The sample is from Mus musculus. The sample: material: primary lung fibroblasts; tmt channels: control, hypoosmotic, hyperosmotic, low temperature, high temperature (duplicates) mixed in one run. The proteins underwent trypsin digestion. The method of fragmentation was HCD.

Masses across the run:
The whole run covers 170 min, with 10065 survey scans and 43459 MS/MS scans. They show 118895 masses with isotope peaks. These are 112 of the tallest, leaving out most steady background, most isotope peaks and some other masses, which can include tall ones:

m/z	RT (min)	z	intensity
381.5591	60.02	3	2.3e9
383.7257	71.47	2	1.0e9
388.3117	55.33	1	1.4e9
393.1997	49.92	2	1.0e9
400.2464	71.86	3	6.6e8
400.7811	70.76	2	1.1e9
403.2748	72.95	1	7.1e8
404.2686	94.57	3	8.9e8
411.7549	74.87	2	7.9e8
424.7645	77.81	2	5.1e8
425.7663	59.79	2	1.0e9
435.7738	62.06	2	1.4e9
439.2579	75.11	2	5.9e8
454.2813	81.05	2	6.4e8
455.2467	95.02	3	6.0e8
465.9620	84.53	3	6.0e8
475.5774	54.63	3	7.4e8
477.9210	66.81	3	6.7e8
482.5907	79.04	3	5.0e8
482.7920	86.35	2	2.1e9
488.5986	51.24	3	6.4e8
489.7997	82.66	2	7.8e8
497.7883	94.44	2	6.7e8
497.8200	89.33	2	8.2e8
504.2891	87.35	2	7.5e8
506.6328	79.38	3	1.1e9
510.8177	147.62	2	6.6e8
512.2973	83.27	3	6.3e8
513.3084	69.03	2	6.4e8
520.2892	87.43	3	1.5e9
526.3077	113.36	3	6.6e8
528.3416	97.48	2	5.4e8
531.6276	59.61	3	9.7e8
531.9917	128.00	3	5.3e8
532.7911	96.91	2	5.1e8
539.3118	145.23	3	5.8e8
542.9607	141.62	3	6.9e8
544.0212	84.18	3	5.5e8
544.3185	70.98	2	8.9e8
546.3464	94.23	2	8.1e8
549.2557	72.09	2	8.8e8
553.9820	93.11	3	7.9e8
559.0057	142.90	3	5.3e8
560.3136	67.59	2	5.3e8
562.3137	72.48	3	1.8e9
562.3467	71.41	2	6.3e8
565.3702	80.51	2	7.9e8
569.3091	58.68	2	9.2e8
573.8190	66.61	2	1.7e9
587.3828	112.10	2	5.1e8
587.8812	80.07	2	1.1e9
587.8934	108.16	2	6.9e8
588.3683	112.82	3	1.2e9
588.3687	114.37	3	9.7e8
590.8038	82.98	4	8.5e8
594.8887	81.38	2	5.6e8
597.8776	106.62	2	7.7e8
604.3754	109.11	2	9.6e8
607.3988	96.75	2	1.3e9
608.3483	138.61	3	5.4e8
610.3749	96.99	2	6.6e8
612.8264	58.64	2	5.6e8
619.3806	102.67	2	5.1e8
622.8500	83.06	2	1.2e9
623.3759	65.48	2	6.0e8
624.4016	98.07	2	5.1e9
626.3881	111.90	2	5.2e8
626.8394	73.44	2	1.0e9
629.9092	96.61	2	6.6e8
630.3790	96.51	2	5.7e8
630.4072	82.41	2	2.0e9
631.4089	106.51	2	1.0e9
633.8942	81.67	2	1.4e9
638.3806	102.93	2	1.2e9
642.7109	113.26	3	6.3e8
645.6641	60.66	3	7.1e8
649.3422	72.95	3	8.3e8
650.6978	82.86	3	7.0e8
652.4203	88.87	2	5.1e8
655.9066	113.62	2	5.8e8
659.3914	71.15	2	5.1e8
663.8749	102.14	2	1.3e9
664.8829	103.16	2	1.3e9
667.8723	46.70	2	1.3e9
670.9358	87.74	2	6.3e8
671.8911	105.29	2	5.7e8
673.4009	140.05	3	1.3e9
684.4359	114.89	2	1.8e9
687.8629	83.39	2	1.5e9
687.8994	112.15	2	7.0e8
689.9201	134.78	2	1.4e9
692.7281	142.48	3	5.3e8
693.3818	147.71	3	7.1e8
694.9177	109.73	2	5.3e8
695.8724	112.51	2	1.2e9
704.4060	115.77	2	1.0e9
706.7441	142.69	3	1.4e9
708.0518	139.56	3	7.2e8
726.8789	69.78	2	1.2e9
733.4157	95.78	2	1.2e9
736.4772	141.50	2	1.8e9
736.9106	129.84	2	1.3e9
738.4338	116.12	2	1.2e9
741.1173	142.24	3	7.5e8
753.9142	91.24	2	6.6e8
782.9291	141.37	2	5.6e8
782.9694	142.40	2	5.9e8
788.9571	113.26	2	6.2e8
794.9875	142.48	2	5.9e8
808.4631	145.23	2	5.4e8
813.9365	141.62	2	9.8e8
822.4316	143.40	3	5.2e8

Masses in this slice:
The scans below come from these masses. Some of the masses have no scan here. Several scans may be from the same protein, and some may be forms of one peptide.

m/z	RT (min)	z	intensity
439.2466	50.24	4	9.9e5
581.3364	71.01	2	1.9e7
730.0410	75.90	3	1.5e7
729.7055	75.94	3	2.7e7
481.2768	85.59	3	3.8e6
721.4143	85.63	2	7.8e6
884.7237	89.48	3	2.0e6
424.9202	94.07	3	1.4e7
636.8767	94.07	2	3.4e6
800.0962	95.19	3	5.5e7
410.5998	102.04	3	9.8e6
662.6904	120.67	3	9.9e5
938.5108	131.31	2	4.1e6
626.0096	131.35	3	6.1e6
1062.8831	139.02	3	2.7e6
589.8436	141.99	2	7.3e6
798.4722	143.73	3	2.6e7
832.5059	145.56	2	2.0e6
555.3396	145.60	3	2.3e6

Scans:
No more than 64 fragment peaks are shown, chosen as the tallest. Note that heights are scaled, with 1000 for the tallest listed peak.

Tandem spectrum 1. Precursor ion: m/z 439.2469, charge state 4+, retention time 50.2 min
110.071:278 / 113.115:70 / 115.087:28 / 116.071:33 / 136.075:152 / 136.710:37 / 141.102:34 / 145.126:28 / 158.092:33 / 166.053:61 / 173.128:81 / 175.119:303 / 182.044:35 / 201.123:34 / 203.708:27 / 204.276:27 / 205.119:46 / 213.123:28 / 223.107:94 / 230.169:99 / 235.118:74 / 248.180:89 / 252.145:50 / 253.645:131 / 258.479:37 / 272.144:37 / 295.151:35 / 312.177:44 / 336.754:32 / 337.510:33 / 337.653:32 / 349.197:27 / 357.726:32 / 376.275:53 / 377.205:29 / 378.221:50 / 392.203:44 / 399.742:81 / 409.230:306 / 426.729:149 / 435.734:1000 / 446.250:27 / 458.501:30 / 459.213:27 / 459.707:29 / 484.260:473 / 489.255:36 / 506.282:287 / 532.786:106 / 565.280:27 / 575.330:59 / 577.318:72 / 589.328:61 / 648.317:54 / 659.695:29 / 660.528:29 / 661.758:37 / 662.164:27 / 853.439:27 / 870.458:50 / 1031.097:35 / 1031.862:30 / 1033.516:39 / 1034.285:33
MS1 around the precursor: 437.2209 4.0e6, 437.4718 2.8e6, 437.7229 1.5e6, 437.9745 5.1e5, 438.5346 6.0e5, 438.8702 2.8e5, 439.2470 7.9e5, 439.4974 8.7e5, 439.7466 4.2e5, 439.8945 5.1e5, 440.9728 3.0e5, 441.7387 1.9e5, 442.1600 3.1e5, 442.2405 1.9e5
Ranked matches: {"[TMT6plex]-GRPSQDPPLAPPHR": "almost certain, 99%"}
From: Lysine-specific demethylase 9 (Rsbn1, Q80T69)
Peak labels:
110.071:278 [immonium H] / 113.115:70 [unknown] / 115.087:28 [unknown] / 116.071:33 [unknown] / 136.075:152 [unknown] / 136.710:37 [unknown] / 141.102:34 [unknown] / 145.126:28 [unknown] / 158.092:33 [y(1)-NH3] / 166.053:61 [unknown] / 173.128:81 [unknown] / 175.119:303 [y(1)] / 182.044:35 [unknown] / 201.123:34 [unknown] / 203.708:27 [unknown] / 204.276:27 [unknown] / 205.119:46 [y(3) 2+] / 213.123:28 [unknown] / 223.107:94 [unknown] / 230.169:99 [tag ion] / 235.118:74 [int(PH)] / 248.180:89 [unknown] / 252.145:50 [unknown] / 253.645:131 [y(4) 2+] / 258.479:37 [unknown] / 272.144:37 [unknown] / 295.151:35 [y(2)-NH3] / 312.177:44 [y(2)] / 336.754:32 [unknown] / 337.510:33 [unknown] / 337.653:32 [unknown] / 349.197:27 [unknown] / 357.726:32 [unknown] / 376.275:53 [unknown] / 377.205:29 [unknown] / 378.221:50 [b(5) 2+] / 392.203:44 [y(3)-NH3] / 399.742:81 [unknown] / 409.230:306 [y(3)] / 426.729:149 [b(6)-H2O 2+] / 435.734:1000 [b(6) 2+] / 446.250:27 [unknown] / 458.501:30 [unknown] / 459.213:27 [unknown] / 459.707:29 [unknown] / 484.260:473 [b(7) 2+] / 489.255:36 [y(4)-NH3] / 506.282:287 [y(4)] / 532.786:106 [b(8) 2+] / 565.280:27 [unknown] / 575.330:59 [unknown] / 577.318:72 [y(5)] / 589.328:61 [b(9) 2+] / 648.317:54 [unknown] / 659.695:29 [unknown] / 660.528:29 [unknown] / 661.758:37 [unknown] / 662.164:27 [unknown] / 853.439:27 [b(6)-NH3] / 870.458:50 [b(6)] / 1031.097:35 [unknown] / 1031.862:30 [unknown] / 1033.516:39 [unknown] / 1034.285:33 [unknown]

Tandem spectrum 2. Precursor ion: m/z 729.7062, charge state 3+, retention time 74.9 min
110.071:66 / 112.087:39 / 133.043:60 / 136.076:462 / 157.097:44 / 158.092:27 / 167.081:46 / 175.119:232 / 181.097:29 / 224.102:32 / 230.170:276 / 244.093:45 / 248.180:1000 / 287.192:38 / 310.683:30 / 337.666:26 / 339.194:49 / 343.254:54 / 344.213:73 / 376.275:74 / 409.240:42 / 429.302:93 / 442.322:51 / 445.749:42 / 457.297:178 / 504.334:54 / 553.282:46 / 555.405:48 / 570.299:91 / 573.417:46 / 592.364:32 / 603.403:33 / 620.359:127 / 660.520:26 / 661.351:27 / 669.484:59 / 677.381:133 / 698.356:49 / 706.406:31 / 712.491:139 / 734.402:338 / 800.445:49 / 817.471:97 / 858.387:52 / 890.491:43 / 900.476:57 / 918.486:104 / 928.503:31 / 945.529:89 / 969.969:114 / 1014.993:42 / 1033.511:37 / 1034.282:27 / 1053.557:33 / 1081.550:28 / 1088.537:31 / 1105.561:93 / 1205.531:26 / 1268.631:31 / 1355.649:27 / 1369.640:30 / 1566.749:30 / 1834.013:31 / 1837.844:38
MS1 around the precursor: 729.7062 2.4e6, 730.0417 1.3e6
Ranked matches: unassigned

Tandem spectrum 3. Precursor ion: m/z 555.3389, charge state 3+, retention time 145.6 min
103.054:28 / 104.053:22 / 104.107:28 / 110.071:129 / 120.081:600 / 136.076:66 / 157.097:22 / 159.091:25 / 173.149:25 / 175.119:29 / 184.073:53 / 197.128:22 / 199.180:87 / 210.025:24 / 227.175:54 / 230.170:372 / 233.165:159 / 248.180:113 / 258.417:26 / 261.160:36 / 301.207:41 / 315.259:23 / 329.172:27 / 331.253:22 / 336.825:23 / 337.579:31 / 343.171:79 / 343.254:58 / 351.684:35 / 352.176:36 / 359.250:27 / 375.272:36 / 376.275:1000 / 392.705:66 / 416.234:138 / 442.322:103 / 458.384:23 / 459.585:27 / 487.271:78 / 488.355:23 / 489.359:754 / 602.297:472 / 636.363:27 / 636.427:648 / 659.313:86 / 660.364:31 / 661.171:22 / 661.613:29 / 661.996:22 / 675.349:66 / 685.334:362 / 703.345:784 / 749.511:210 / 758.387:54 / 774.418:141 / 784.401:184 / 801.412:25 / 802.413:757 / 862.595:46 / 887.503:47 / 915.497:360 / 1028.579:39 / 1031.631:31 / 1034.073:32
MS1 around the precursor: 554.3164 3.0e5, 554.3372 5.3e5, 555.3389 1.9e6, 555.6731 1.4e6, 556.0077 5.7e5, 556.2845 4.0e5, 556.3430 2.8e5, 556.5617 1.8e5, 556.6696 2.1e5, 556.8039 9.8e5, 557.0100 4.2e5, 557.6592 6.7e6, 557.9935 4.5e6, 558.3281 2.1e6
Ranked matches: {"[TMT6plex]-ADADTVLLFLK[TMT6plex]": "almost certain, 99%"}
From: Sacsin (Sacs, Q9JLC8)
Peak labels:
103.054:28 [unknown] / 104.053:22 [unknown] / 104.107:28 [unknown] / 110.071:129 [unknown] / 120.081:600 [immonium F] / 136.076:66 [unknown] / 157.097:22 [unknown] / 159.091:25 [unknown] / 173.149:25 [unknown] / 175.119:29 [unknown] / 184.073:53 [unknown] / 197.128:22 [unknown] / 199.180:87 [int(LL-CO)] / 210.025:24 [unknown] / 227.175:54 [int(LL)] / 230.170:372 [tag ion] / 233.165:159 [int(LF-CO)] / 248.180:113 [unknown] / 258.417:26 [unknown] / 261.160:36 [int(LF)] / 301.207:41 [b(1)] / 315.259:23 [unknown] / 329.172:27 [unknown] / 331.253:22 [unknown] / 336.825:23 [unknown] / 337.579:31 [unknown] / 343.171:79 [unknown] / 343.254:58 [unknown] / 351.684:35 [unknown] / 352.176:36 [unknown] / 359.250:27 [y(1)-NH3] / 375.272:36 [unknown] / 376.275:1000 [y(1)] / 392.705:66 [unknown] / 416.234:138 [b(2)] / 442.322:103 [unknown] / 458.384:23 [unknown] / 459.585:27 [unknown] / 487.271:78 [b(3)] / 488.355:23 [unknown] / 489.359:754 [y(2)] / 602.297:472 [b(4)] / 636.363:27 [unknown] / 636.427:648 [y(3)] / 659.313:86 [unknown] / 660.364:31 [unknown] / 661.171:22 [unknown] / 661.613:29 [unknown] / 661.996:22 [unknown] / 675.349:66 [a(5)] / 685.334:362 [b(5)-H2O] / 703.345:784 [b(5)] / 749.511:210 [y(4)] / 758.387:54 [unknown] / 774.418:141 [a(6)] / 784.401:184 [b(6)-H2O] / 801.412:25 [unknown] / 802.413:757 [b(6)] / 862.595:46 [y(5)] / 887.503:47 [a(7)] / 915.497:360 [b(7)] / 1028.579:39 [b(8)] / 1031.631:31 [unknown] / 1034.073:32 [unknown]

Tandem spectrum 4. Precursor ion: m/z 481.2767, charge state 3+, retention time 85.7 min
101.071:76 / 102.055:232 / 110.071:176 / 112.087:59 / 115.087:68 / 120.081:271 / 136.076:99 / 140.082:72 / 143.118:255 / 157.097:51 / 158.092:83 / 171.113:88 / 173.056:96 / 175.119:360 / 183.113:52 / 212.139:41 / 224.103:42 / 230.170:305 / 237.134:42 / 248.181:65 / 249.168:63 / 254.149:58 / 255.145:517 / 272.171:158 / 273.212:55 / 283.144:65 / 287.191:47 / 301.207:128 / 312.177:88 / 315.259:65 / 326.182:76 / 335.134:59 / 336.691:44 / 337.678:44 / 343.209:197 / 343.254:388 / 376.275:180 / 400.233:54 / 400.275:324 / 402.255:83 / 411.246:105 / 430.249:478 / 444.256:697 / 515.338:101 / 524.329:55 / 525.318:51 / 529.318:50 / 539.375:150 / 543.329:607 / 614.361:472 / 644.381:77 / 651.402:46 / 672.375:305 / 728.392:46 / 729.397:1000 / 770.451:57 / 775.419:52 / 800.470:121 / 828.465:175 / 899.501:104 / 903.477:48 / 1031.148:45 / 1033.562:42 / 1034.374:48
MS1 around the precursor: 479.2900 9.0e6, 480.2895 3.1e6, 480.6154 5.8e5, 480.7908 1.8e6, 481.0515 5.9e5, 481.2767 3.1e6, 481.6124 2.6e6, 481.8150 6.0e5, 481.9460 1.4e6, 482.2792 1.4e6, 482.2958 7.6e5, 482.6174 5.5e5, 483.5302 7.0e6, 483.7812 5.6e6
Ranked matches: {"[TMT6plex]-AELEGVAVTAPR": "almost certain, 99%"}
From: Coiled-coil domain-containing protein 9 (Ccdc9, Q8VC31)
Peak labels:
101.071:76 [unknown] / 102.055:232 [immonium E] / 110.071:176 [unknown] / 112.087:59 [immonium R-NH3] / 115.087:68 [unknown] / 120.081:271 [unknown] / 136.076:99 [unknown] / 140.082:72 [unknown] / 143.118:255 [int(VA-CO)] / 157.097:51 [int(GV)] / 158.092:83 [y(1)-NH3] / 171.113:88 [int(VA)] / 173.056:96 [unknown] / 175.119:360 [y(1)] / 183.113:52 [unknown] / 212.139:41 [unknown] / 224.103:42 [unknown] / 230.170:305 [tag ion] / 237.134:42 [unknown] / 248.181:65 [unknown] / 249.168:63 [unknown] / 254.149:58 [unknown] / 255.145:517 [y(2)-NH3] / 272.171:158 [y(2)] / 273.212:55 [a(1)] / 283.144:65 [unknown] / 287.191:47 [unknown] / 301.207:128 [b(1)] / 312.177:88 [unknown] / 315.259:65 [unknown] / 326.182:76 [y(3)-NH3] / 335.134:59 [unknown] / 336.691:44 [unknown] / 337.678:44 [unknown] / 343.209:197 [y(3)] / 343.254:388 [unknown] / 376.275:180 [unknown] / 400.233:54 [unknown] / 400.275:324 [unknown] / 402.255:83 [a(2)] / 411.246:105 [unknown] / 430.249:478 [b(2)] / 444.256:697 [y(4)] / 515.338:101 [a(3)] / 524.329:55 [unknown] / 525.318:51 [b(3)-H2O] / 529.318:50 [unknown] / 539.375:150 [unknown] / 543.329:607 [b(3)] / 614.361:472 [y(6)] / 644.381:77 [a(4)] / 651.402:46 [unknown] / 672.375:305 [b(4)] / 728.392:46 [unknown] / 729.397:1000 [b(5)] / 770.451:57 [y(8)] / 775.419:52 [unknown] / 800.470:121 [a(6)] / 828.465:175 [b(6)] / 899.501:104 [b(7)] / 903.477:48 [unknown] / 1031.148:45 [unknown] / 1033.562:42 [unknown] / 1034.374:48 [unknown]

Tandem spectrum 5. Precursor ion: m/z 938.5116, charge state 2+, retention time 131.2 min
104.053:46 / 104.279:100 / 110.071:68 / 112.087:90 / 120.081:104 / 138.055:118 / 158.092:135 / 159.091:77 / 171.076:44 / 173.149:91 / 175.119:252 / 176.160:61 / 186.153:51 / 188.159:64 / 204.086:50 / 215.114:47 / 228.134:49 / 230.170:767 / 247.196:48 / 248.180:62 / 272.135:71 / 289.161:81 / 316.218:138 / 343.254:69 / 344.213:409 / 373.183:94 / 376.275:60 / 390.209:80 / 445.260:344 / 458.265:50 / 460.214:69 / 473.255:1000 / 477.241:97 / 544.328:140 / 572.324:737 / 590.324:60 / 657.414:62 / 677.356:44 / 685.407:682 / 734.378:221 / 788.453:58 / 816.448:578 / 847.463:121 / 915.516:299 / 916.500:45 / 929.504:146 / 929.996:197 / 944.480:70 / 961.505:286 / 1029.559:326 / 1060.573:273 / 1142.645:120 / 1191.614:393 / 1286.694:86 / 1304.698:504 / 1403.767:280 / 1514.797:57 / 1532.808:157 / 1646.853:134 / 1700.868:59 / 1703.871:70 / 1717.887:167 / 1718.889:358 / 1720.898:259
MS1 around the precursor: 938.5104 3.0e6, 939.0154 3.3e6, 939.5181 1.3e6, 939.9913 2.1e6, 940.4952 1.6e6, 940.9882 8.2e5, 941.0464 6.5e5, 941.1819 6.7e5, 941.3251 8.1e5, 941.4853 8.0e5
Ranked matches: {"[TMT6plex]-NEVLMVNIGSLSTGGR": "almost certain, 99%"}
From: Eukaryotic translation initiation factor 2 subunit 3, X-linked (Eif2s3x, Q9Z0N1) (or a close relative)
Peak labels:
104.053:46 [immonium M] / 104.279:100 [unknown] / 110.071:68 [unknown] / 112.087:90 [immonium R-NH3] / 120.081:104 [unknown] / 138.055:118 [unknown] / 158.092:135 [y(1)-NH3] / 159.091:77 [unknown] / 171.076:44 [unknown] / 173.149:91 [unknown] / 175.119:252 [y(1)] / 176.160:61 [unknown] / 186.153:51 [unknown] / 188.159:64 [unknown] / 204.086:50 [unknown] / 215.114:47 [y(2)-NH3] / 228.134:49 [int(NI)] / 230.170:767 [tag ion] / 247.196:48 [unknown] / 248.180:62 [unknown] / 272.135:71 [y(3)-NH3] / 289.161:81 [y(3)] / 316.218:138 [a(1)] / 343.254:69 [unknown] / 344.213:409 [b(1)] / 373.183:94 [y(4)-NH3] / 376.275:60 [unknown] / 390.209:80 [y(4)] / 445.260:344 [a(2)] / 458.265:50 [unknown] / 460.214:69 [y(5)-NH3] / 473.255:1000 [b(2)] / 477.241:97 [y(5)] / 544.328:140 [a(3)] / 572.324:737 [b(3)] / 590.324:60 [y(6)] / 657.414:62 [a(4)] / 677.356:44 [y(7)] / 685.407:682 [b(4)] / 734.378:221 [y(8)] / 788.453:58 [a(5)] / 816.448:578 [b(5)] / 847.463:121 [y(9)] / 915.516:299 [b(6)] / 916.500:45 [unknown] / 929.504:146 [p-H2O 2+] / 929.996:197 [p-NH3 2+] / 944.480:70 [y(10)-NH3] / 961.505:286 [y(10)] / 1029.559:326 [b(7)] / 1060.573:273 [y(11)] / 1142.645:120 [b(8)] / 1191.614:393 [y(12)] / 1286.694:86 [b(10)] / 1304.698:504 [y(13)] / 1403.767:280 [y(14)] / 1514.797:57 [y(15)-H2O] / 1532.808:157 [y(15)] / 1646.853:134 [unknown] / 1700.868:59 [unknown] / 1703.871:70 [unknown] / 1717.887:167 [unknown] / 1718.889:358 [unknown] / 1720.898:259 [unknown]

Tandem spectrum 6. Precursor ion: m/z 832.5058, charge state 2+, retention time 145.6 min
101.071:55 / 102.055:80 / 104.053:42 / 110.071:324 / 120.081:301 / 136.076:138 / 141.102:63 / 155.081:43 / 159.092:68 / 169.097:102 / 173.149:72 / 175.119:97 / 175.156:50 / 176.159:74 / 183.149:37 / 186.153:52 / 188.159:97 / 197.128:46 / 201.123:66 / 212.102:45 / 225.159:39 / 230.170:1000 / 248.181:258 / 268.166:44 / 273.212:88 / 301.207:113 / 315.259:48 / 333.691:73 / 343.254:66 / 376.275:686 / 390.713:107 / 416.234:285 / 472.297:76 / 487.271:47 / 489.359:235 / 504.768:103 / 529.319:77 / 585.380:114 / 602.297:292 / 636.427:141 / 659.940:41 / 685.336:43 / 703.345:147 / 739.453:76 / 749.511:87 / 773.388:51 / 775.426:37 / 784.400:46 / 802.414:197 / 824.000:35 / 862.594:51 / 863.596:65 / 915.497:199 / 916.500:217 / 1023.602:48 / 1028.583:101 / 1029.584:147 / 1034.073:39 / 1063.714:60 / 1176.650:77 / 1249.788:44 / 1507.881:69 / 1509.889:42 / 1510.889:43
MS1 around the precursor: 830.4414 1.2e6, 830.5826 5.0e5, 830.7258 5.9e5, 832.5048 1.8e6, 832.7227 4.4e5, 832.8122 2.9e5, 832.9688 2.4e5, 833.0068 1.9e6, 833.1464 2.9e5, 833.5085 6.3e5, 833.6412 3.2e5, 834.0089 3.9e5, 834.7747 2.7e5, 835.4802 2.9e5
Same neutral mass as scan 3, in a different charge state and at about the same time. Recurring here: that scan's b(6), b(7), b(8), y(1), y(2), y(3), y(4) and y(5).
Ranked matches: {"[TMT6plex]-ADADTVLLFLK[TMT6plex]": "almost certain, 99%"}
From: Sacsin (Sacs, Q9JLC8)
Peak labels:
101.071:55 [unknown] / 102.055:80 [unknown] / 104.053:42 [unknown] / 110.071:324 [unknown] / 120.081:301 [immonium F] / 136.076:138 [unknown] / 141.102:63 [unknown] / 155.081:43 [unknown] / 159.092:68 [unknown] / 169.097:102 [unknown] / 173.149:72 [unknown] / 175.119:97 [unknown] / 175.156:50 [unknown] / 176.159:74 [unknown] / 183.149:37 [unknown] / 186.153:52 [unknown] / 188.159:97 [unknown] / 197.128:46 [unknown] / 201.123:66 [int(TV)] / 212.102:45 [unknown] / 225.159:39 [unknown] / 230.170:1000 [tag ion] / 248.181:258 [unknown] / 268.166:44 [unknown] / 273.212:88 [a(1)] / 301.207:113 [b(1)] / 315.259:48 [unknown] / 333.691:73 [unknown] / 343.254:66 [unknown] / 376.275:686 [y(1)] / 390.713:107 [unknown] / 416.234:285 [b(2)] / 472.297:76 [unknown] / 487.271:47 [b(3)] / 489.359:235 [y(2)] / 504.768:103 [unknown] / 529.319:77 [unknown] / 585.380:114 [unknown] / 602.297:292 [b(4)] / 636.427:141 [y(3)] / 659.940:41 [unknown] / 685.336:43 [b(5)-H2O] / 703.345:147 [b(5)] / 739.453:76 [unknown] / 749.511:87 [y(4)] / 773.388:51 [unknown] / 775.426:37 [unknown] / 784.400:46 [b(6)-H2O] / 802.414:197 [b(6)] / 824.000:35 [unknown] / 862.594:51 [y(5)] / 863.596:65 [unknown] / 915.497:199 [b(7)] / 916.500:217 [b(7) isotope] / 1023.602:48 [unknown] / 1028.583:101 [b(8)] / 1029.584:147 [unknown] / 1034.073:39 [unknown] / 1063.714:60 [unknown] / 1176.650:77 [unknown] / 1249.788:44 [unknown] / 1507.881:69 [unknown] / 1509.889:42 [unknown] / 1510.889:43 [unknown]

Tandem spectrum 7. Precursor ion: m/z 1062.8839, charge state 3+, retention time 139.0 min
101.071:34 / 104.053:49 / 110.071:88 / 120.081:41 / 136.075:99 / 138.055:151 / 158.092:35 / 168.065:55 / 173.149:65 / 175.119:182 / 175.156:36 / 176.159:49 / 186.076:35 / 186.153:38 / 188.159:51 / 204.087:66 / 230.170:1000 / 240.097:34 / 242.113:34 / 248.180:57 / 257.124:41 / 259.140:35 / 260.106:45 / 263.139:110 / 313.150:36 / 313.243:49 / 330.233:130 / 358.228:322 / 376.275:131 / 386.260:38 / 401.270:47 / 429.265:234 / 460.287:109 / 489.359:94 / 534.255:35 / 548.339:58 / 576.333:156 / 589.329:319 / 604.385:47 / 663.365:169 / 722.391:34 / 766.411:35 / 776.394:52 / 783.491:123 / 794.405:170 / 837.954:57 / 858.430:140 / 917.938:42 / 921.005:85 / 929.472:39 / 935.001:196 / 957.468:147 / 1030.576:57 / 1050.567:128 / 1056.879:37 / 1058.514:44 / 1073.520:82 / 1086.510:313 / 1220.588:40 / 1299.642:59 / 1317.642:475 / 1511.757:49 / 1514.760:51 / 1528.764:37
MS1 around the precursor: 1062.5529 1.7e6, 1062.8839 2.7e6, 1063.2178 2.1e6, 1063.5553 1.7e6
Ranked matches: {"[TMT6plex]-QAFSMYEPGSALK[TMT6plex]PFGGTPGDELATR via the M+1 peak": "almost certain, 99%"}
From: ARF GTPase-activating protein GIT1 (Git1, Q68FF6)
Peak labels:
101.071:34 [immonium Q] / 104.053:49 [immonium M] / 110.071:88 [unknown] / 120.081:41 [immonium F] / 136.075:99 [immonium Y] / 138.055:151 [unknown] / 158.092:35 [y(1)-NH3] / 168.065:55 [unknown] / 173.149:65 [unknown] / 175.119:182 [y(1)] / 175.156:36 [unknown] / 176.159:49 [unknown] / 186.076:35 [unknown] / 186.153:38 [unknown] / 188.159:51 [unknown] / 204.087:66 [unknown] / 230.170:1000 [tag ion] / 240.097:34 [unknown] / 242.113:34 [int(PGS)] / 248.180:57 [unknown] / 257.124:41 [unknown] / 259.140:35 [y(2)-NH3] / 260.106:45 [unknown] / 263.139:110 [unknown] / 313.150:36 [int(PGSA)] / 313.243:49 [unknown] / 330.233:130 [a(1)] / 358.228:322 [b(1)] / 376.275:131 [unknown] / 386.260:38 [unknown] / 401.270:47 [a(2)] / 429.265:234 [b(2)] / 460.287:109 [y(4)] / 489.359:94 [unknown] / 534.255:35 [unknown] / 548.339:58 [a(3)] / 576.333:156 [b(3)] / 589.329:319 [y(5)] / 604.385:47 [unknown] / 663.365:169 [b(4)] / 722.391:34 [unknown] / 766.411:35 [a(5)] / 776.394:52 [b(5)-H2O] / 783.491:123 [int(PGSALK[TMT6plex])] / 794.405:170 [b(5)] / 837.954:57 [y(14) 2+] / 858.430:140 [y(8)] / 917.938:42 [unknown] / 921.005:85 [y(16)-H2O 2+] / 929.472:39 [a(6)] / 935.001:196 [b(13) 2+] / 957.468:147 [b(6)] / 1030.576:57 [unknown] / 1050.567:128 [y(19) 2+] / 1056.879:37 [p-NH3 3+] / 1058.514:44 [a(7)] / 1073.520:82 [y(11)] / 1086.510:313 [b(7)] / 1220.588:40 [y(12)] / 1299.642:59 [y(13)-H2O] / 1317.642:475 [y(13)] / 1511.757:49 [unknown] / 1514.760:51 [unknown] / 1528.764:37 [unknown]

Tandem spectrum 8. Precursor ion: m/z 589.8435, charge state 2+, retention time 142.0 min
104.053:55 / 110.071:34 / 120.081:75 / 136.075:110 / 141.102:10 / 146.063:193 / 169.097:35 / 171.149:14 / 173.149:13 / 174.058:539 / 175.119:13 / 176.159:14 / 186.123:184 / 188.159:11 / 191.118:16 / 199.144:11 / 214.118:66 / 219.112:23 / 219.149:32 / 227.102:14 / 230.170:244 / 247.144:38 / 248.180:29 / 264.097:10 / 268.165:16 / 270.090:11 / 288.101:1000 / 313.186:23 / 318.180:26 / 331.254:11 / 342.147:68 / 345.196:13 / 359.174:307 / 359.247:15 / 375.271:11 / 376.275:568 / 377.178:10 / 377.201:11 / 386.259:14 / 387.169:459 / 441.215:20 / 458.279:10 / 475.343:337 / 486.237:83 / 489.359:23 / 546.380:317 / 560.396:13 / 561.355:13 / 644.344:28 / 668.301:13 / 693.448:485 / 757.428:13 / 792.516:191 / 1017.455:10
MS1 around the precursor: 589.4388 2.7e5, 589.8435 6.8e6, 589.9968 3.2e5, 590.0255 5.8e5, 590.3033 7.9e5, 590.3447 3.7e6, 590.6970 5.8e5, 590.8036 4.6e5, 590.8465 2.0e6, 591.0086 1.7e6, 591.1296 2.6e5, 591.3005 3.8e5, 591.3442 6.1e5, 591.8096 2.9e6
Ranked matches: {"[Acetyl]-MNVVFAVK[TMT6plex]": "almost certain, 99%"}
From: Vacuolar protein sorting-associated protein 45 (Vps45, P97390)
Peak labels:
104.053:55 [immonium M] / 110.071:34 [unknown] / 120.081:75 [immonium F] / 136.075:110 [unknown] / 141.102:10 [unknown] / 146.063:193 [a(1)] / 169.097:35 [unknown] / 171.149:14 [int(VV-CO)] / 173.149:13 [unknown] / 174.058:539 [b(1)] / 175.119:13 [unknown] / 176.159:14 [unknown] / 186.123:184 [int(NV-CO)] / 188.159:11 [unknown] / 191.118:16 [int(FA-CO)] / 199.144:11 [int(VV)] / 214.118:66 [int(NV)] / 219.112:23 [int(FA)] / 219.149:32 [int(VF-CO)] / 227.102:14 [unknown] / 230.170:244 [tag ion] / 247.144:38 [int(VF)] / 248.180:29 [unknown] / 264.097:10 [unknown] / 268.165:16 [unknown] / 270.090:11 [b(2)-H2O] / 288.101:1000 [b(2)] / 313.186:23 [int(NVV)] / 318.180:26 [int(VFA)] / 331.254:11 [unknown] / 342.147:68 [unknown] / 345.196:13 [unknown] / 359.174:307 [a(3)] / 359.247:15 [y(1)-NH3] / 375.271:11 [unknown] / 376.275:568 [y(1)] / 377.178:10 [unknown] / 377.201:11 [unknown] / 386.259:14 [unknown] / 387.169:459 [b(3)] / 441.215:20 [unknown] / 458.279:10 [unknown] / 475.343:337 [y(2)] / 486.237:83 [b(4)] / 489.359:23 [unknown] / 546.380:317 [y(3)] / 560.396:13 [unknown] / 561.355:13 [unknown] / 644.344:28 [unknown] / 668.301:13 [unknown] / 693.448:485 [y(4)] / 757.428:13 [unknown] / 792.516:191 [y(5)] / 1017.455:10 [unknown]

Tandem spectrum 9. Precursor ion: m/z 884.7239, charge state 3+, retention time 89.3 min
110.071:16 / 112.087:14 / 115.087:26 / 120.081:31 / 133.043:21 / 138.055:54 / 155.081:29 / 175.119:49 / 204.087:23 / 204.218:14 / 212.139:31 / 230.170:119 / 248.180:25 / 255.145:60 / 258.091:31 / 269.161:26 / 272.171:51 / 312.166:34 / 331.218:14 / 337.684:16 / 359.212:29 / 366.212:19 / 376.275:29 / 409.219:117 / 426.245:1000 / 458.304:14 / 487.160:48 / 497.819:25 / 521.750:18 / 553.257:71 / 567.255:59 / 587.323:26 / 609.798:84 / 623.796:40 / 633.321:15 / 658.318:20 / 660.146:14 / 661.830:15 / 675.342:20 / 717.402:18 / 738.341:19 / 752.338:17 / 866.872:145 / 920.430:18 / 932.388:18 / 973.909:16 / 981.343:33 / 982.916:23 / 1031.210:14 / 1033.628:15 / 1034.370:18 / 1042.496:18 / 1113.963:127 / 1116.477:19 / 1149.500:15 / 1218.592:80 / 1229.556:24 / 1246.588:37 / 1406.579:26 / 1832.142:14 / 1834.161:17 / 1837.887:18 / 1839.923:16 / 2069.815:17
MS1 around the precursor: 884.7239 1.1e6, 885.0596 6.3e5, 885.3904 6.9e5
Ranked matches: {"[TMT6plex]-EC[Carbamidomethyl]RPGGSC[Carbamidomethyl]LPC[Carbamidomethyl]GGDMTFDPGPR": "almost certain, 99%"}
From: Ephrin type-B receptor 4 (Ephb4, P54761)
Peak labels:
110.071:16 [unknown] / 112.087:14 [immonium R-NH3] / 115.087:26 [unknown] / 120.081:31 [immonium F] / 133.043:21 [immonium C(cam)] / 138.055:54 [unknown] / 155.081:29 [int(PG)] / 175.119:49 [y(1)] / 204.087:23 [unknown] / 204.218:14 [unknown] / 212.139:31 [unknown] / 230.170:119 [tag ion] / 248.180:25 [unknown] / 255.145:60 [y(2)-NH3] / 258.091:31 [int(PC[Carbamidomethyl])] / 269.161:26 [unknown] / 272.171:51 [y(2)] / 312.166:34 [y(3)-NH3] / 331.218:14 [a(1)] / 337.684:16 [unknown] / 359.212:29 [b(1)] / 366.212:19 [unknown] / 376.275:29 [unknown] / 409.219:117 [y(4)-NH3] / 426.245:1000 [y(4)] / 458.304:14 [unknown] / 487.160:48 [int(PC[Carbamidomethyl]GGD)] / 497.819:25 [unknown] / 521.750:18 [unknown] / 553.257:71 [unknown] / 567.255:59 [b(8) 2+] / 587.323:26 [unknown] / 609.798:84 [unknown] / 623.796:40 [b(9) 2+] / 633.321:15 [unknown] / 658.318:20 [b(3)-NH3] / 660.146:14 [unknown] / 661.830:15 [unknown] / 675.342:20 [b(3)] / 717.402:18 [unknown] / 738.341:19 [unknown] / 752.338:17 [b(11) 2+] / 866.872:145 [b(14) 2+] / 920.430:18 [y(8)] / 932.388:18 [b(15) 2+] / 973.909:16 [b(16)-H2O 2+] / 981.343:33 [unknown] / 982.916:23 [b(16) 2+] / 1031.210:14 [unknown] / 1033.628:15 [unknown] / 1034.370:18 [unknown] / 1042.496:18 [unknown] / 1113.963:127 [b(18) 2+] / 1116.477:19 [b(8)-NH3] / 1149.500:15 [y(11)] / 1218.592:80 [a(9)] / 1229.556:24 [b(9)-NH3] / 1246.588:37 [b(9)] / 1406.579:26 [y(13)] / 1832.142:14 [unknown] / 1834.161:17 [unknown] / 1837.887:18 [unknown] / 1839.923:16 [unknown] / 2069.815:17 [unknown]

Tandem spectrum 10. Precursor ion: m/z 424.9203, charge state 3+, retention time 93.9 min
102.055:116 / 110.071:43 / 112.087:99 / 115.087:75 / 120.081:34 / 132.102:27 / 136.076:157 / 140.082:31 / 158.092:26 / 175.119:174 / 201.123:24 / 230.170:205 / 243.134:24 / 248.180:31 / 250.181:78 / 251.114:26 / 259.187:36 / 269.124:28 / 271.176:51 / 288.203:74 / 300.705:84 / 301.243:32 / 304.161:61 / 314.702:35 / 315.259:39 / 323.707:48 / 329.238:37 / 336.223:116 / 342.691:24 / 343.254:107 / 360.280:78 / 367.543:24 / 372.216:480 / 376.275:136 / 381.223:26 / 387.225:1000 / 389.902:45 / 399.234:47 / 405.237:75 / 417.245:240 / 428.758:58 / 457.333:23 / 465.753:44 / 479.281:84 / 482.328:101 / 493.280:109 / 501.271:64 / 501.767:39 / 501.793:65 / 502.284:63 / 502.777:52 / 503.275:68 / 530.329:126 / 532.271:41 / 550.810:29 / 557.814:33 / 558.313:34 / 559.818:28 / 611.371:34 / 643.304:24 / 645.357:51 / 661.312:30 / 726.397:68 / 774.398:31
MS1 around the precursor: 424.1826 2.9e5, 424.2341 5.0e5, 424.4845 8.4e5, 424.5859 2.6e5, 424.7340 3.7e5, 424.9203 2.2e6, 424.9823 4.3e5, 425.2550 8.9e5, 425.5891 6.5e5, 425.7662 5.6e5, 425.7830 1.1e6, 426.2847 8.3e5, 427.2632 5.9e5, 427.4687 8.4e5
Ranked matches: {"[TMT6plex]-LRELDIER": "almost certain, 99%"}
From: Leucine-rich repeat and immunoglobulin-like domain containing-NOGO receptor-interacting protein 4 (Lingo4, Q149C3)
Peak labels:
102.055:116 [immonium E] / 110.071:43 [unknown] / 112.087:99 [immonium R-NH3] / 115.087:75 [unknown] / 120.081:34 [unknown] / 132.102:27 [unknown] / 136.076:157 [unknown] / 140.082:31 [unknown] / 158.092:26 [y(1)-NH3] / 175.119:174 [y(1)] / 201.123:24 [unknown] / 230.170:205 [tag ion] / 243.134:24 [unknown] / 248.180:31 [unknown] / 250.181:78 [b(2) 2+] / 251.114:26 [unknown] / 259.187:36 [unknown] / 269.124:28 [unknown] / 271.176:51 [unknown] / 288.203:74 [unknown] / 300.705:84 [unknown] / 301.243:32 [unknown] / 304.161:61 [y(2)] / 314.702:35 [b(3) 2+] / 315.259:39 [a(1)] / 323.707:48 [unknown] / 329.238:37 [unknown] / 336.223:116 [unknown] / 342.691:24 [unknown] / 343.254:107 [b(1)] / 360.280:78 [unknown] / 367.543:24 [unknown] / 372.216:480 [unknown] / 376.275:136 [unknown] / 381.223:26 [unknown] / 387.225:1000 [unknown] / 389.902:45 [unknown] / 399.234:47 [y(3)-H2O] / 405.237:75 [unknown] / 417.245:240 [y(3)] / 428.758:58 [b(5) 2+] / 457.333:23 [unknown] / 465.753:44 [y(7) 2+] / 479.281:84 [unknown] / 482.328:101 [b(2)-NH3] / 493.280:109 [unknown] / 501.271:64 [unknown] / 501.767:39 [unknown] / 501.793:65 [unknown] / 502.284:63 [unknown] / 502.777:52 [unknown] / 503.275:68 [unknown] / 530.329:126 [unknown] / 532.271:41 [y(4)] / 550.810:29 [unknown] / 557.814:33 [unknown] / 558.313:34 [unknown] / 559.818:28 [unknown] / 611.371:34 [b(3)-NH3] / 643.304:24 [unknown] / 645.357:51 [y(5)] / 661.312:30 [unknown] / 726.397:68 [unknown] / 774.398:31 [y(6)]

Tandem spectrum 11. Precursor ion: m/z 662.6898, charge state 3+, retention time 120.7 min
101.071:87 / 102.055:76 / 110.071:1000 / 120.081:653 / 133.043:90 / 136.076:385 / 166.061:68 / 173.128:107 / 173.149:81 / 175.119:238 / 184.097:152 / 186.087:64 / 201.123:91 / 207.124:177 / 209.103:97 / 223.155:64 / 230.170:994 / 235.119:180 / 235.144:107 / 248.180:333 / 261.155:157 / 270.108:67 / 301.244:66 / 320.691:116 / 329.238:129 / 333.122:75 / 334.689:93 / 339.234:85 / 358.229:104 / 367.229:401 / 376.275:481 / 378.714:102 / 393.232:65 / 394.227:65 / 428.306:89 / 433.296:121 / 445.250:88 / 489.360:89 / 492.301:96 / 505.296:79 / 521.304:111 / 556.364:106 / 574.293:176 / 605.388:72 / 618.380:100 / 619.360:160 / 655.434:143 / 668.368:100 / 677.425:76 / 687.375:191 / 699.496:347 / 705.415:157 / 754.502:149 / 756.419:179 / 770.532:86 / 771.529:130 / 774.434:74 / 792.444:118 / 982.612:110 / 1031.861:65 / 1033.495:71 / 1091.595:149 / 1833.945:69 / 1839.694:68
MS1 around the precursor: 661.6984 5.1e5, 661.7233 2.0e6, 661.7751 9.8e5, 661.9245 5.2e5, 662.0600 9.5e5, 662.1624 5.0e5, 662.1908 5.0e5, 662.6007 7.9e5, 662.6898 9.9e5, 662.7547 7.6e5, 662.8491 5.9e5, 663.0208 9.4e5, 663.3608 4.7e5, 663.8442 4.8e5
Ranked matches: {"[TMT6plex]-QFISSLADAHIEVGNR": "almost certain, 99%"}
From: B-TFIID TATA-box binding protein associated factor 1 (Btaf1, E9QAE3)
Peak labels:
101.071:87 [immonium Q] / 102.055:76 [immonium E] / 110.071:1000 [immonium H] / 120.081:653 [immonium F] / 133.043:90 [unknown] / 136.076:385 [unknown] / 166.061:68 [unknown] / 173.128:107 [unknown] / 173.149:81 [unknown] / 175.119:238 [y(1)] / 184.097:152 [unknown] / 186.087:64 [unknown] / 201.123:91 [unknown] / 207.124:177 [unknown] / 209.103:97 [unknown] / 223.155:64 [unknown] / 230.170:994 [tag ion] / 235.119:180 [unknown] / 235.144:107 [unknown] / 248.180:333 [unknown] / 261.155:157 [unknown] / 270.108:67 [unknown] / 301.244:66 [unknown] / 320.691:116 [unknown] / 329.238:129 [unknown] / 333.122:75 [unknown] / 334.689:93 [unknown] / 339.234:85 [unknown] / 358.229:104 [b(1)] / 367.229:401 [unknown] / 376.275:481 [unknown] / 378.714:102 [unknown] / 393.232:65 [unknown] / 394.227:65 [unknown] / 428.306:89 [unknown] / 433.296:121 [unknown] / 445.250:88 [y(4)] / 489.360:89 [unknown] / 492.301:96 [unknown] / 505.296:79 [b(2)] / 521.304:111 [unknown] / 556.364:106 [unknown] / 574.293:176 [y(5)] / 605.388:72 [unknown] / 618.380:100 [b(3)] / 619.360:160 [unknown] / 655.434:143 [unknown] / 668.368:100 [unknown] / 677.425:76 [unknown] / 687.375:191 [y(6)] / 699.496:347 [unknown] / 705.415:157 [b(4)] / 754.502:149 [unknown] / 756.419:179 [unknown] / 770.532:86 [unknown] / 771.529:130 [unknown] / 774.434:74 [b(5)-H2O] / 792.444:118 [b(5)] / 982.612:110 [unknown] / 1031.861:65 [unknown] / 1033.495:71 [unknown] / 1091.595:149 [b(8)] / 1833.945:69 [unknown] / 1839.694:68 [unknown]

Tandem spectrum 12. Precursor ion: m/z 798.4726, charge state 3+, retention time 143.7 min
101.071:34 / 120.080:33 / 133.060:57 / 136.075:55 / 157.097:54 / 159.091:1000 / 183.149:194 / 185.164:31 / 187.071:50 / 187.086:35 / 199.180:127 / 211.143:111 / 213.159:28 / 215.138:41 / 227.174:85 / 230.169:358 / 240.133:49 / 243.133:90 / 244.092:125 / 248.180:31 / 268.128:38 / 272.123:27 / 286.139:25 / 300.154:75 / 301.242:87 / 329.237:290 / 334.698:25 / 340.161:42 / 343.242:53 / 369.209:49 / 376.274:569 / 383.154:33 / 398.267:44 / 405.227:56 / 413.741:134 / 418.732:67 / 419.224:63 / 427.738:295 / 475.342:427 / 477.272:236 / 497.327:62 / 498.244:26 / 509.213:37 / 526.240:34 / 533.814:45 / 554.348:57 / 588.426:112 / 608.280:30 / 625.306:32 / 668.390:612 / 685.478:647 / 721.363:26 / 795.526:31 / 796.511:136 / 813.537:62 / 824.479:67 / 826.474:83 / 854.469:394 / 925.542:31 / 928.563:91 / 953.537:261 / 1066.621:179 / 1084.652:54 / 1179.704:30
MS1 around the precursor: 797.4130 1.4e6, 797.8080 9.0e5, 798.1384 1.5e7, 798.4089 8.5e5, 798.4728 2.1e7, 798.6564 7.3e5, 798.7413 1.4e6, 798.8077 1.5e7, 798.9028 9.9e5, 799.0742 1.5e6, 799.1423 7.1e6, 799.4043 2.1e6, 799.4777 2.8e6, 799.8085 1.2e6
Ranked matches: none found

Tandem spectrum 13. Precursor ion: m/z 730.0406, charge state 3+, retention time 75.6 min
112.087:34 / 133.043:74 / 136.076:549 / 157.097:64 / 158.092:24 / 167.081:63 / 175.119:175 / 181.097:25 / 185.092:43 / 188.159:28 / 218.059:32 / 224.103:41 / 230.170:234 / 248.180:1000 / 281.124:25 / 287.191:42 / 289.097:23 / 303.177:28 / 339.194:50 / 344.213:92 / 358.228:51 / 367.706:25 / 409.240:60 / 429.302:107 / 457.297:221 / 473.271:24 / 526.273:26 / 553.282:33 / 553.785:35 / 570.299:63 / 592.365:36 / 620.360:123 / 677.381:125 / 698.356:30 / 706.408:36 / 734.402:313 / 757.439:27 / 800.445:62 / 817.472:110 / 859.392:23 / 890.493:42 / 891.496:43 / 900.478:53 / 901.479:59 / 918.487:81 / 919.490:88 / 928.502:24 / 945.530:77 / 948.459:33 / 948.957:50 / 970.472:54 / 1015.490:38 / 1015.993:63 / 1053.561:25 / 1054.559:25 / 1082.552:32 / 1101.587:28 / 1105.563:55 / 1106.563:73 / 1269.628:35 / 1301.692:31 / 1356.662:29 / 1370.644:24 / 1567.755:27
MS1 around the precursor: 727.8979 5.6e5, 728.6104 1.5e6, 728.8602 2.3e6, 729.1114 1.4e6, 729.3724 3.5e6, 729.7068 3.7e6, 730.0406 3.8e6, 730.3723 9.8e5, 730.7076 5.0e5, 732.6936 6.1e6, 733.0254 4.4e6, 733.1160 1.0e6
Ranked matches: none found

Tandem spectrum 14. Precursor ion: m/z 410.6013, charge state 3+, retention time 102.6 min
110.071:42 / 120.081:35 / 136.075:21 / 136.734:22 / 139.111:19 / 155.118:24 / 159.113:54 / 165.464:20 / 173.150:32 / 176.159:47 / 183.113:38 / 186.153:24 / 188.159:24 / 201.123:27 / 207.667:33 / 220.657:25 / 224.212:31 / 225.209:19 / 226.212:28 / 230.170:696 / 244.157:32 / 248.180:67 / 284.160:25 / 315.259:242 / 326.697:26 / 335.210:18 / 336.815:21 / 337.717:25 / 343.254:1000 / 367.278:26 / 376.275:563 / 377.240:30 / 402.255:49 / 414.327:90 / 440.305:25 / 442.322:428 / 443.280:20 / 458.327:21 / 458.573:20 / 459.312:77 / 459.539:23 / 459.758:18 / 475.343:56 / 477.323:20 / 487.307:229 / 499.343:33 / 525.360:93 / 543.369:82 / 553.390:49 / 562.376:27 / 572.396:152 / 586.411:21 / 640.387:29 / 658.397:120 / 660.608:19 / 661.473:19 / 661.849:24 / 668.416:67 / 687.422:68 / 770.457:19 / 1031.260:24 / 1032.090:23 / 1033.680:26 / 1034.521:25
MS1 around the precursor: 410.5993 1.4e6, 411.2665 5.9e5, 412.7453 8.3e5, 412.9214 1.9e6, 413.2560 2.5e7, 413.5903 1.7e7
Ranked matches: {"[TMT6plex]-LPLDSVK[TMT6plex]": "highly likely, 85%", "none of these": "less likely, 15%"}
From: Protein Niban 1 (Niban1, Q3UW53)
Peak labels:
110.071:42 [unknown] / 120.081:35 [unknown] / 136.075:21 [unknown] / 136.734:22 [unknown] / 139.111:19 [unknown] / 155.118:24 [unknown] / 159.113:54 [unknown] / 165.464:20 [unknown] / 173.150:32 [unknown] / 176.159:47 [unknown] / 183.113:38 [unknown] / 186.153:24 [unknown] / 188.159:24 [unknown] / 201.123:27 [unknown] / 207.667:33 [unknown] / 220.657:25 [unknown] / 224.212:31 [unknown] / 225.209:19 [unknown] / 226.212:28 [unknown] / 230.170:696 [tag ion] / 244.157:32 [unknown] / 248.180:67 [unknown] / 284.160:25 [unknown] / 315.259:242 [a(1)] / 326.697:26 [unknown] / 335.210:18 [unknown] / 336.815:21 [unknown] / 337.717:25 [unknown] / 343.254:1000 [b(1)] / 367.278:26 [unknown] / 376.275:563 [y(1)] / 377.240:30 [unknown] / 402.255:49 [unknown] / 414.327:90 [unknown] / 440.305:25 [b(2)] / 442.322:428 [unknown] / 443.280:20 [unknown] / 458.327:21 [unknown] / 458.573:20 [unknown] / 459.312:77 [unknown] / 459.539:23 [unknown] / 459.758:18 [unknown] / 475.343:56 [y(2)] / 477.323:20 [unknown] / 487.307:229 [unknown] / 499.343:33 [unknown] / 525.360:93 [unknown] / 543.369:82 [unknown] / 553.390:49 [b(3)] / 562.376:27 [y(3)] / 572.396:152 [unknown] / 586.411:21 [unknown] / 640.387:29 [unknown] / 658.397:120 [unknown] / 660.608:19 [unknown] / 661.473:19 [unknown] / 661.849:24 [unknown] / 668.416:67 [b(4)] / 687.422:68 [unknown] / 770.457:19 [unknown] / 1031.260:24 [unknown] / 1032.090:23 [unknown] / 1033.680:26 [unknown] / 1034.521:25 [unknown]

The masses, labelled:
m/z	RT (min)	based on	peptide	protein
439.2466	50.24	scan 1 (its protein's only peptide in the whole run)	[TMT6plex]-GRPSQDPPLAPPHR	Rsbn1 (rests on one peptide)
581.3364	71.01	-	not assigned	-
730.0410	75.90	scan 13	not assigned	-
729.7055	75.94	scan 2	not assigned	-
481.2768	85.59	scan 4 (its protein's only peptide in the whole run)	[TMT6plex]-AELEGVAVTAPR	Ccdc9 (rests on one peptide)
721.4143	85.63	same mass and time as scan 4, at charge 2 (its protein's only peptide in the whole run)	[TMT6plex]-AELEGVAVTAPR	Ccdc9 (rests on one peptide)
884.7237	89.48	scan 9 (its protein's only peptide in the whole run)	[TMT6plex]-EC[Carbamidomethyl]RPGGSC[Carbamidomethyl]LPC[Carbamidomethyl]GGDMTFDPGPR	Ephb4 (rests on one peptide)
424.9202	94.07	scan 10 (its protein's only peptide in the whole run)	[TMT6plex]-LRELDIER	Lingo4 (rests on one peptide)
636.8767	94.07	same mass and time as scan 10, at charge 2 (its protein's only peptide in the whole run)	[TMT6plex]-LRELDIER	Lingo4 (rests on one peptide)
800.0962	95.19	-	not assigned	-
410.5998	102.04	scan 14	[TMT6plex]-LPLDSVK[TMT6plex]	Niban1
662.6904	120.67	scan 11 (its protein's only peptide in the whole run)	[TMT6plex]-QFISSLADAHIEVGNR	Btaf1 (rests on one peptide)
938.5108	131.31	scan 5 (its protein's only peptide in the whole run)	[TMT6plex]-NEVLMVNIGSLSTGGR	Eif2s3x (or a close relative) (rests on one peptide)
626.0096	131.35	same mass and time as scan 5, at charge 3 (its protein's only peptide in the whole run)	[TMT6plex]-NEVLMVNIGSLSTGGR	Eif2s3x (or a close relative) (rests on one peptide)
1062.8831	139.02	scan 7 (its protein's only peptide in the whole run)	[TMT6plex]-QAFSMYEPGSALK[TMT6plex]PFGGTPGDELATR via the M+1 peak	Git1 (rests on one peptide)
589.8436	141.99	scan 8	[Acetyl]-MNVVFAVK[TMT6plex]	Vps45
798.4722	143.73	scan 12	not assigned	-
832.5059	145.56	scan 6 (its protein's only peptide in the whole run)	[TMT6plex]-ADADTVLLFLK[TMT6plex]	Sacs (rests on one peptide)
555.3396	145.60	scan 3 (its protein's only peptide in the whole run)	[TMT6plex]-ADADTVLLFLK[TMT6plex]	Sacs (rests on one peptide)